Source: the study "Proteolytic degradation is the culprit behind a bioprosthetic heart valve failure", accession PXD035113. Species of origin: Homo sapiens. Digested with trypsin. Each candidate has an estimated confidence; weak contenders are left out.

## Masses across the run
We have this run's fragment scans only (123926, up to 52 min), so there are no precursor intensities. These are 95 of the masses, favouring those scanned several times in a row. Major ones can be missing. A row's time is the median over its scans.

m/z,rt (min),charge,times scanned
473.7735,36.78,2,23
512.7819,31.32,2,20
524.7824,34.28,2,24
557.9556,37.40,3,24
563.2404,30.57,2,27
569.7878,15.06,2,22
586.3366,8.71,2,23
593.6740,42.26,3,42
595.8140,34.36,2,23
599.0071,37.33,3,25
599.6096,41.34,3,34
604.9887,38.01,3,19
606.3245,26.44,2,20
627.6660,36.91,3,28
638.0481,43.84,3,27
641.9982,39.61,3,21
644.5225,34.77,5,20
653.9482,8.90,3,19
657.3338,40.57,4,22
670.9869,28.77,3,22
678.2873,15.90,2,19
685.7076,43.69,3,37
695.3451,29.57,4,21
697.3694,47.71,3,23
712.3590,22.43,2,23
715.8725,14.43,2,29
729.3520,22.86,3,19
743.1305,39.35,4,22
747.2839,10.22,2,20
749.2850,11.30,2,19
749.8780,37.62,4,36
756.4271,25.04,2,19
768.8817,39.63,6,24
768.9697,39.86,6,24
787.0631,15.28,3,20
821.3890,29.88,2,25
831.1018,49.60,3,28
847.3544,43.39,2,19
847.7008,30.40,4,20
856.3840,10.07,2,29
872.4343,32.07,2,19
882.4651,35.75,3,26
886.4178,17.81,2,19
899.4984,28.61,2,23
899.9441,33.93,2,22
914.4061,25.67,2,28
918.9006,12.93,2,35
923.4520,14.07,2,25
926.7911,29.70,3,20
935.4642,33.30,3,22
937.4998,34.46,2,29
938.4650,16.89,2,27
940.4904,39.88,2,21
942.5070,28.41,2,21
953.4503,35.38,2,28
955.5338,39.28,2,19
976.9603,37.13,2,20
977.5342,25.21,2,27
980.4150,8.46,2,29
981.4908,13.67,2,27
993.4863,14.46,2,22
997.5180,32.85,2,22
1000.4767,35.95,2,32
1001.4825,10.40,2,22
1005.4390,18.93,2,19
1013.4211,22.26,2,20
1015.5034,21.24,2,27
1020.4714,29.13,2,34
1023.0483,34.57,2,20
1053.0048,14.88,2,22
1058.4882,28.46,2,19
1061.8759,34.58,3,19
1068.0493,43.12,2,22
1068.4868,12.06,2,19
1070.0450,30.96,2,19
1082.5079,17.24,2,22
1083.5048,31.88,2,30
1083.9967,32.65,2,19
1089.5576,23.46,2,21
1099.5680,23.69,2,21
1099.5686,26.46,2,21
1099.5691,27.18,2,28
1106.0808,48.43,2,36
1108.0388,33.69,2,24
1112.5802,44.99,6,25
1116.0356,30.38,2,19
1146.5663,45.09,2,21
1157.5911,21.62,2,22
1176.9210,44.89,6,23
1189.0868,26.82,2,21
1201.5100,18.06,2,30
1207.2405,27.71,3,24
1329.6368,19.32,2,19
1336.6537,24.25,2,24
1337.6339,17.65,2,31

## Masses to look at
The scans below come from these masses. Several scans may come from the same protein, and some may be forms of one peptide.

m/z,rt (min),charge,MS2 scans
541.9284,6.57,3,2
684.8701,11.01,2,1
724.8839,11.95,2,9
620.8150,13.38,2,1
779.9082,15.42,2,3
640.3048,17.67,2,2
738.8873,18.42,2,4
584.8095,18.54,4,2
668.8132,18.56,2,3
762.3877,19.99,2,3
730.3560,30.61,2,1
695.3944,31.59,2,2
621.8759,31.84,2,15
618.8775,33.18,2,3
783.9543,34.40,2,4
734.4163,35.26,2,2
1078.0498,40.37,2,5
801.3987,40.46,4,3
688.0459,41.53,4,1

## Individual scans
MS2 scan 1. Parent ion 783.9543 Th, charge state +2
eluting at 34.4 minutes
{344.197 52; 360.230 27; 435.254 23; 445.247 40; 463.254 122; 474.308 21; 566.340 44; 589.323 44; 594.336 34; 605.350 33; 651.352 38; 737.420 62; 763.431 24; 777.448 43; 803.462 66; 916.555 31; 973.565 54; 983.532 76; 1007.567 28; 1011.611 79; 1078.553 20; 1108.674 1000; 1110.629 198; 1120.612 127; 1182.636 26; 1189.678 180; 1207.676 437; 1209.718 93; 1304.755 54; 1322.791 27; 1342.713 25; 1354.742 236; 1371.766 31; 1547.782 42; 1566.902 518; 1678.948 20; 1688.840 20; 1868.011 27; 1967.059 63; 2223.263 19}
Putative IDs:
1. IVFPHGITLDLVSR (prob. 99%)
Peak labels:
474.308 y4
589.323 y5
803.462 y7
916.555 y8
973.565 y9
1110.629 y10
1207.676 y11
1354.742 y12
360.230 b3
594.336 b5
651.352 b6
344.197 y3-NH3
1189.678 y11-H2O
566.340 a5
1566.902 parent

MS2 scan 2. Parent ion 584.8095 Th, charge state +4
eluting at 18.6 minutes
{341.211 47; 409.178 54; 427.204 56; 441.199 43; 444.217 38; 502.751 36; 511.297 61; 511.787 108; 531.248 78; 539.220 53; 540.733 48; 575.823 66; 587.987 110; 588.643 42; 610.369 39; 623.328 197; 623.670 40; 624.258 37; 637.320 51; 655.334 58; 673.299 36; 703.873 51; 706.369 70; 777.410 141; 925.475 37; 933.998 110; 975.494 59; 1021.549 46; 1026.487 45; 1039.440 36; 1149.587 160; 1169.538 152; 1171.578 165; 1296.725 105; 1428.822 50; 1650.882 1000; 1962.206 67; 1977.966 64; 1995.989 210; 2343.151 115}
Putative IDs:
1. INLESEPQEFKPIGTAHNRR (prob. 90%)
Peak labels:
1021.549 y9
1296.725 y11
777.410 y13++
1650.882 y14
933.998 y16++
1995.989 y17
925.475 y16-NH3++
1977.966 y17-H2O
1169.538 b10-H2O

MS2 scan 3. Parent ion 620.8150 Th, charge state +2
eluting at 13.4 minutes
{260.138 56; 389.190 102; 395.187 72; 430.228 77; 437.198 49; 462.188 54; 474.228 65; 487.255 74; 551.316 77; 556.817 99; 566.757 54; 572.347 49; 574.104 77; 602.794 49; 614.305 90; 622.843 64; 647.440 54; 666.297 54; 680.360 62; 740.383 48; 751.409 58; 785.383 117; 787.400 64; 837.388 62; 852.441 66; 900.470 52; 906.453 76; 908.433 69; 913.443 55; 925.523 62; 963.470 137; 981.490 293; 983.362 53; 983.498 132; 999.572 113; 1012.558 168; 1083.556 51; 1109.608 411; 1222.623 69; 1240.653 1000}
Putative IDs:
1. MKETAEAYLGK (prob. 99%)
Peak labels:
551.316 y5
680.360 y6
751.409 y7
852.441 y8
981.490 y9
260.138 b2
389.190 b3
963.470 y9-H2O

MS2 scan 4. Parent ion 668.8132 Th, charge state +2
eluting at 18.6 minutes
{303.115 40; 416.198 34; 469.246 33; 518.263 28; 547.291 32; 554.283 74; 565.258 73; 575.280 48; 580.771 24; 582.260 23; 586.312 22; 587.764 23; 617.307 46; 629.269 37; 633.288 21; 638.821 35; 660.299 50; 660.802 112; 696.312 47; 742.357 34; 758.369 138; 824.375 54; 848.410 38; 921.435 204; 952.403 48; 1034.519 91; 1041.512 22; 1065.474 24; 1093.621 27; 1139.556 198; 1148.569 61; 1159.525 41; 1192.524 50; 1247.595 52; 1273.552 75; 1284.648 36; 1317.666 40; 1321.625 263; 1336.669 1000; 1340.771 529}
Putative IDs:
1. M(cam)NLYGFHGGQR (prob. 45%)
2. (cam)-MNLYGFHGGQR (prob. 45%)
Peak labels under the best match:
554.283 y5
758.369 y7
921.435 y8
1034.519 y9
1148.569 y10
303.115 b2
416.198 b3
660.299 parent-NH3++

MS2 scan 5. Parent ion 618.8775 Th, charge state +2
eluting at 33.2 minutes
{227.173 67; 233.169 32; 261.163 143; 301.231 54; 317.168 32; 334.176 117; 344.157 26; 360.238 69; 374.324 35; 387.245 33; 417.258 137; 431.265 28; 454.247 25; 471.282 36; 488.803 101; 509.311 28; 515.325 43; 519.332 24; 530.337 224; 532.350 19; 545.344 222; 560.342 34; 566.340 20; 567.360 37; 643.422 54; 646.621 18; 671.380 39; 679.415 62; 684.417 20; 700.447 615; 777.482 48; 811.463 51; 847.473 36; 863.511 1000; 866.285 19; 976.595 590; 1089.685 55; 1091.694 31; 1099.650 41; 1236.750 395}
Putative IDs:
1. FLLYGLLGGKR (prob. 99%)
Peak labels:
360.238 y3
417.258 y4
530.337 y5
643.422 y6
700.447 y7
863.511 y8
976.595 y9
488.803 y9++
1089.685 y10
545.344 y10++
261.163 b2
233.169 a2
1236.750 parent
334.176 internal-LYG

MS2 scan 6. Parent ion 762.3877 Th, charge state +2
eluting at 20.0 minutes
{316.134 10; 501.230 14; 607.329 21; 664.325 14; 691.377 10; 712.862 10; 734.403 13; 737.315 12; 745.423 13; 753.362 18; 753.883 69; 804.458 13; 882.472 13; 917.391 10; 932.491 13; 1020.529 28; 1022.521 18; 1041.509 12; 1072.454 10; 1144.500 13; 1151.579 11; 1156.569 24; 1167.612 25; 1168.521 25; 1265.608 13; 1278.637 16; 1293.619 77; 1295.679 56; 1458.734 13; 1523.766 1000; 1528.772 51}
Putative IDs:
1. DLQFSEIRETSAK (prob. 90%)
Peak labels:
691.377 y6
804.458 y7
1020.529 y9
1167.612 y10
1295.679 y11
1278.637 y11-NH3
753.883 parent-NH3++

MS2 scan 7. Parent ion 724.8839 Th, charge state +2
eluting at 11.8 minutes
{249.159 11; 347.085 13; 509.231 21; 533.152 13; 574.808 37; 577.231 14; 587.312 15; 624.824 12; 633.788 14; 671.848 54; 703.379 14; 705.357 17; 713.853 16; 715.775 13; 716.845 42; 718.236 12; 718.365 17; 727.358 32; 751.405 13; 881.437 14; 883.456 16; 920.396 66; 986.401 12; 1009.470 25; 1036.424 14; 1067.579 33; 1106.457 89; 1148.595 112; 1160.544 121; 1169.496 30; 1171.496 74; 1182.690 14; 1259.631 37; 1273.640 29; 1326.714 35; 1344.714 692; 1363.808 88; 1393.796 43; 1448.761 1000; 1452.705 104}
Putative IDs: no peptide assigned

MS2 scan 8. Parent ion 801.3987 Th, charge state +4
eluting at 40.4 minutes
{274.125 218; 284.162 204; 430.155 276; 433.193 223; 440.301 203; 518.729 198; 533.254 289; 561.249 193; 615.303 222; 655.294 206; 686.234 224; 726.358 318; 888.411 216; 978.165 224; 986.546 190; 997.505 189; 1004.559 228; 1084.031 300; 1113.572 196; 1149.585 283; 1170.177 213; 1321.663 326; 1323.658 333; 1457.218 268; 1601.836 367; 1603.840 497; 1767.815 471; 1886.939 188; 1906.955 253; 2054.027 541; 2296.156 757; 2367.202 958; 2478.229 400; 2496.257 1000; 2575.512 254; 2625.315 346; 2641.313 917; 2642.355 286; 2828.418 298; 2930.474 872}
Putative IDs:
1. IC(cam)TWFQAELTSVHSQAELDFLSHNLQK (prob. 90%)
Peak labels:
986.546 y8
2054.027 y18
2296.156 y20
2367.202 y21
2642.355 y23
1321.663 y23++
2828.418 y24
274.125 b2
561.249 b4
2478.229 y22-NH3
2625.315 y23-NH3
533.254 a4

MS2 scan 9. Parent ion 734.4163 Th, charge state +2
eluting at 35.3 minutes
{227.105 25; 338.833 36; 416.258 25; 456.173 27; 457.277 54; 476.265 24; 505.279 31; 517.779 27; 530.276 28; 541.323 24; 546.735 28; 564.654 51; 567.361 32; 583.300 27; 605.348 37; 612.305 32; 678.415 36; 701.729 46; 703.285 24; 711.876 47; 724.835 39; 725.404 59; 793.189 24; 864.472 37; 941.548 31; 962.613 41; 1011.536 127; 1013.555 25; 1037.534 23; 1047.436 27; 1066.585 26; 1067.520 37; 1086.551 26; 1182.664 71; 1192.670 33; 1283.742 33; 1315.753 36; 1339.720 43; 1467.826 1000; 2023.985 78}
Putative IDs:
1. KGTAVFWYNLLR (prob. 90%)
Peak labels:
864.472 y6
1011.536 y7
1339.720 y11
457.277 b5
1067.520 b9
725.404 parent-H2O++

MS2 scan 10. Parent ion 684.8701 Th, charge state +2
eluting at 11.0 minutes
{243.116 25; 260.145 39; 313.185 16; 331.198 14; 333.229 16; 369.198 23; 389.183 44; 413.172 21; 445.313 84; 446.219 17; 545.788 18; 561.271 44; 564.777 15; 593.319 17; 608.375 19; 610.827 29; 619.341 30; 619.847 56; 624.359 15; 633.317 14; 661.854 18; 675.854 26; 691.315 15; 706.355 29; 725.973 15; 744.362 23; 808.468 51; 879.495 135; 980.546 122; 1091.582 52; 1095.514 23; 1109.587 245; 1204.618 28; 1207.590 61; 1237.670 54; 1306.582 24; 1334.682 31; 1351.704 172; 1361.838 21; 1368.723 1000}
Compared with scan 3, this peptide measures about 128.11 Da heavier. The peaks in common include scan 3's b2 and b3. Shifted by that mass: scan 3's y6 to 808.468 (y7 here), y8 to 980.546 (y9 here), y9 to 1109.587 (y10 here).
Putative IDs:
1. MKETAEAYLGKK (prob. 90%)
Peak labels:
445.313 y4
608.375 y5
808.468 y7
879.495 y8
980.546 y9
1109.587 y10
1237.670 y11
619.341 y11++
260.145 b2
389.183 b3
561.271 b5
1091.582 y10-H2O
610.827 y11-NH3++
243.116 b2-NH3
1204.618 b11-H2O
675.854 parent-H2O++
1368.723 parent

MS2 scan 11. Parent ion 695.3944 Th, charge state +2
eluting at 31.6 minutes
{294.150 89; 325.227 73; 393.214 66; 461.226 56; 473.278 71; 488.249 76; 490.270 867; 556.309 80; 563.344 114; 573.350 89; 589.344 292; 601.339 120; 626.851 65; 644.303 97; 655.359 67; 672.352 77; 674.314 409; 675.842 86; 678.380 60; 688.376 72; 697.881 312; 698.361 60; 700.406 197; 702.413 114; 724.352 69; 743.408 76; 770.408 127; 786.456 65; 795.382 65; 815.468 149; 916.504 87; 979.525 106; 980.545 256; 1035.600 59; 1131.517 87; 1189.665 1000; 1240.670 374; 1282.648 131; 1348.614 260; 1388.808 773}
Putative IDs:
1. LSPIYNLVPVKM(ox) (prob. 90%)
2. LSPIYNLVP(ox)VKM (prob. 5%)
Peak labels under the best match:
294.150 y2
393.214 y3
490.270 y4
589.344 y5
702.413 y6
979.525 y8
1189.665 y10
688.376 b6
556.309 b5-H2O
980.545 b9-NH3
488.249 internal-PIYN
601.339 internal-PIYNL
700.406 internal-PIYNLV

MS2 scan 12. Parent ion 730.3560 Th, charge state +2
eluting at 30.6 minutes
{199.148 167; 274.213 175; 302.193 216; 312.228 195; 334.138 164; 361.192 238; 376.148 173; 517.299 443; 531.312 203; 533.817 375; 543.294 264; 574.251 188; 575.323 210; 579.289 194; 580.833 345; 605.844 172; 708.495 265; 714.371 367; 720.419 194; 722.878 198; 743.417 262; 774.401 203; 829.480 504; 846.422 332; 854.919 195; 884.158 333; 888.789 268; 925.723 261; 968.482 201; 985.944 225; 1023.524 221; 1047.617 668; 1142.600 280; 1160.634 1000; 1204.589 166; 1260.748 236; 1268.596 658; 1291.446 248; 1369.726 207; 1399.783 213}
Putative IDs: not identified

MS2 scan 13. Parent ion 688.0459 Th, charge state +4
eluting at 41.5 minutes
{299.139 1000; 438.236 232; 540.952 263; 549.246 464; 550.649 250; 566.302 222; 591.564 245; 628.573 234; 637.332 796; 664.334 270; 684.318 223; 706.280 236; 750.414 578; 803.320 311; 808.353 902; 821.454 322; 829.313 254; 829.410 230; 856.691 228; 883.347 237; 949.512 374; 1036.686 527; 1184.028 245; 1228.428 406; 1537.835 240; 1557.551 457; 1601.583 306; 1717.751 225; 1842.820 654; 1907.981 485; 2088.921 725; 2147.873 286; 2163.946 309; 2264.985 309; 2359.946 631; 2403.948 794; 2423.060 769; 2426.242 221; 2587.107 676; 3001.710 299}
Putative IDs: none found

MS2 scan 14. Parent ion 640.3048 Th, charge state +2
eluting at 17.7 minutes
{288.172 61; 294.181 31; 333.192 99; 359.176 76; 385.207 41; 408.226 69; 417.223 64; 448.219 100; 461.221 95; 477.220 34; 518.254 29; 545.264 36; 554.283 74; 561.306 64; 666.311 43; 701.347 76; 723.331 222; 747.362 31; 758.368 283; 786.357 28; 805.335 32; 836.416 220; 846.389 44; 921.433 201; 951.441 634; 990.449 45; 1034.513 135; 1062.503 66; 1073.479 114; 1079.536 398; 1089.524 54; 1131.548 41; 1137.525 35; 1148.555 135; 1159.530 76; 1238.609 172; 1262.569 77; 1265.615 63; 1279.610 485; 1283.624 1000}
Putative IDs:
1. MNLYGFHGGQR (prob. 99%)
Peak labels:
417.223 y4
554.283 y5
701.347 y6
758.368 y7
921.433 y8
461.221 y8++
1034.513 y9
1148.555 y10
359.176 b3
1131.548 y10-NH3
448.219 internal-NLYG

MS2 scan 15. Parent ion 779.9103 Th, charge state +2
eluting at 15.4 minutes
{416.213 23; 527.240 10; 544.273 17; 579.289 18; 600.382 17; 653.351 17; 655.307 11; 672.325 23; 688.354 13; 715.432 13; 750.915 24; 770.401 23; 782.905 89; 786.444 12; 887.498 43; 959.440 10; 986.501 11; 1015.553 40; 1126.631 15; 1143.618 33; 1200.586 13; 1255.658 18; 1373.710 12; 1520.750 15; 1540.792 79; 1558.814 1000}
Putative IDs:
1. GKTEQQTADQLLAR (prob. 99%)
Peak labels:
600.382 y5
786.444 y7
887.498 y8
1015.553 y9
1143.618 y10
1373.710 y12
416.213 b4
544.273 b5
672.325 b6
959.440 b9
1200.586 b11
527.240 b5-NH3
655.307 b6-NH3
1558.814 parent

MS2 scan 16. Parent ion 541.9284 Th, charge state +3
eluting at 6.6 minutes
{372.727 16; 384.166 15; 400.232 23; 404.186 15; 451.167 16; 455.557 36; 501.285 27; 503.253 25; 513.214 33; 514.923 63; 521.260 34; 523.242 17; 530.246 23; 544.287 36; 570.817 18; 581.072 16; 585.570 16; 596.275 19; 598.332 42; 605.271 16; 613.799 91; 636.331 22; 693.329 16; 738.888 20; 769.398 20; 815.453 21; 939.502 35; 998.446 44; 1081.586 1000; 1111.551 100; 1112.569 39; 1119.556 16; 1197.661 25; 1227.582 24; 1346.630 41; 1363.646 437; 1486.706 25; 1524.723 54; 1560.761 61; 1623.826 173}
Putative IDs:
1. M(ox)LHDNRNEPTQPR (prob. 99%)
Peak labels:
400.232 y3
501.285 y4
598.332 y5
613.799 y10++
1363.646 y11
513.214 b4
1346.630 y11-NH3
523.242 internal-HDNR

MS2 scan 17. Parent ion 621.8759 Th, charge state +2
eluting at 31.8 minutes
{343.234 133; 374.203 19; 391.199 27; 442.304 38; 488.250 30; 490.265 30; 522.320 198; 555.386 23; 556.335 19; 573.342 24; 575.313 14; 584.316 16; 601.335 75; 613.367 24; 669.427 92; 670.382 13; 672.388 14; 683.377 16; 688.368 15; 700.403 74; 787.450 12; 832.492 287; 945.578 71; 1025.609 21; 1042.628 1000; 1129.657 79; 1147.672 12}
Relative to scan 11, this peptide measures about 147.04 Da lighter. Shared peaks include scan 11's b6. Shifted by that mass: scan 11's y4 to 343.234 (y3 here), y5 to 442.304 (y4 here), y6 to 555.386 (y5 here), y8 to 832.492 (y7 here), y10 to 1042.628 (y9 here).
Putative IDs:
1. LSPIYNLVPVK (prob. 99%)
Peak labels:
343.234 y3
442.304 y4
555.386 y5
669.427 y6
832.492 y7
945.578 y8
1042.628 y9
1129.657 y10
688.368 b6
1025.609 y9-NH3
556.335 y10-H2O++
613.367 parent-NH3++
391.199 internal-IYN
488.250 internal-PIYN
490.265 internal-YNLV
601.335 internal-PIYNL
700.403 internal-PIYNLV

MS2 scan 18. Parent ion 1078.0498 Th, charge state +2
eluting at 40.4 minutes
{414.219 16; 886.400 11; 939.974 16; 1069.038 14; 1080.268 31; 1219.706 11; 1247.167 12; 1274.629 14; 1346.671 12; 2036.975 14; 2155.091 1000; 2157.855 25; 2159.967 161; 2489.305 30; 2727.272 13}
Putative IDs:
1. YLHPEGLPSDYTISFLFR (prob. 60%)
2. other (prob. 40%)
Peak labels:
939.974 y16++
414.219 b3
1069.038 parent-H2O++
2155.091 parent

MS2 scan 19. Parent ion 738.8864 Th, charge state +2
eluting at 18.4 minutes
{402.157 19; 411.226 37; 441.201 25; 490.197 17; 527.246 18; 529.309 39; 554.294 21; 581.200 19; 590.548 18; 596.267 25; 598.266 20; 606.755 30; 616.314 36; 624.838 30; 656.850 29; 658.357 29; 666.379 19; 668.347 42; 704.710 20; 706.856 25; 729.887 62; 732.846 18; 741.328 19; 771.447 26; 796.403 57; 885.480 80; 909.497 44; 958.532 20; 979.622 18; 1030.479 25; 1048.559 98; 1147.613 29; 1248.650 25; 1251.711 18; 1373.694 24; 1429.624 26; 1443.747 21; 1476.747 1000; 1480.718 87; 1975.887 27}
Putative IDs:
1. EVTVYNLEPERK (prob. 99%)
Peak labels:
529.309 y4
658.357 y5
771.447 y6
885.480 y7
1048.559 y8
1147.613 y9
1248.650 y10
624.838 y10++
616.314 y10-NH3++
411.226 b4-H2O
729.887 parent-H2O++

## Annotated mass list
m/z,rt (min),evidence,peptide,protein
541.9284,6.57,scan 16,M(ox)LHDNRNEPTQPR,PDLIM3 (or a close relative)
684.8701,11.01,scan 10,MKETAEAYLGKK,HSPA5
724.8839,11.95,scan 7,unknown,-
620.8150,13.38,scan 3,MKETAEAYLGK,HSPA5
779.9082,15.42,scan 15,GKTEQQTADQLLAR,LAMC1
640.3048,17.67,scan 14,MNLYGFHGGQR,TNXB
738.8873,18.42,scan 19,EVTVYNLEPERK,TNXB
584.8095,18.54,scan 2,INLESEPQEFKPIGTAHNRR,PDLIM3 (or a close relative)
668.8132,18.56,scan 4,M(cam)NLYGFHGGQR (site uncertain),TNXB
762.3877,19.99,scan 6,DLQFSEIRETSAK,TNXB (or a close relative)
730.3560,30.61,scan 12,unknown,-
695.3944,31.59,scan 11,LSPIYNLVPVKM(ox) (site uncertain),C9
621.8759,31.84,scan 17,LSPIYNLVPVK,C9
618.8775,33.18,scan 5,FLLYGLLGGKR,TNXB
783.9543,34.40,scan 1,IVFPHGITLDLVSR,LRP1
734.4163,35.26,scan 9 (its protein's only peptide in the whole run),KGTAVFWYNLLR,P4HA2 (rests on one peptide)
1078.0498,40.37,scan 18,YLHPEGLPSDYTISFLFR (uncertain),"COL14A1, if the peptide is right"
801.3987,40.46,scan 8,IC(cam)TWFQAELTSVHSQAELDFLSHNLQK,MRC2
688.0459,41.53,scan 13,unknown,-

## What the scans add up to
- Scans 2 and 16: 2 peptides of Isoform 2 of PDZ and LIM domain protein 3 (PDLIM3, Q53GG5-2). These scans cover residues 103-122 and 188-200 of its 316 residues. Each could also come from a close relative.
- Scans 3 and 10: 2 peptides of Endoplasmic reticulum chaperone BiP (HSPA5, P11021). These scans cover residues 153-164 of its 654 residues.
- Scans 4, 5, 6, 14 and 19: 4 peptides of Tenascin-X (TNXB, P22105). These scans cover residues 1526-1537, 2053-2063, 3515-3525 and 3761-3773 of its 4244 residues. 1 of the peptides could also come from a close relative.
- Scans 11 and 17: 2 peptides of Complement component C9 (C9, P02748). These scans cover residues 473-484 of its 559 residues.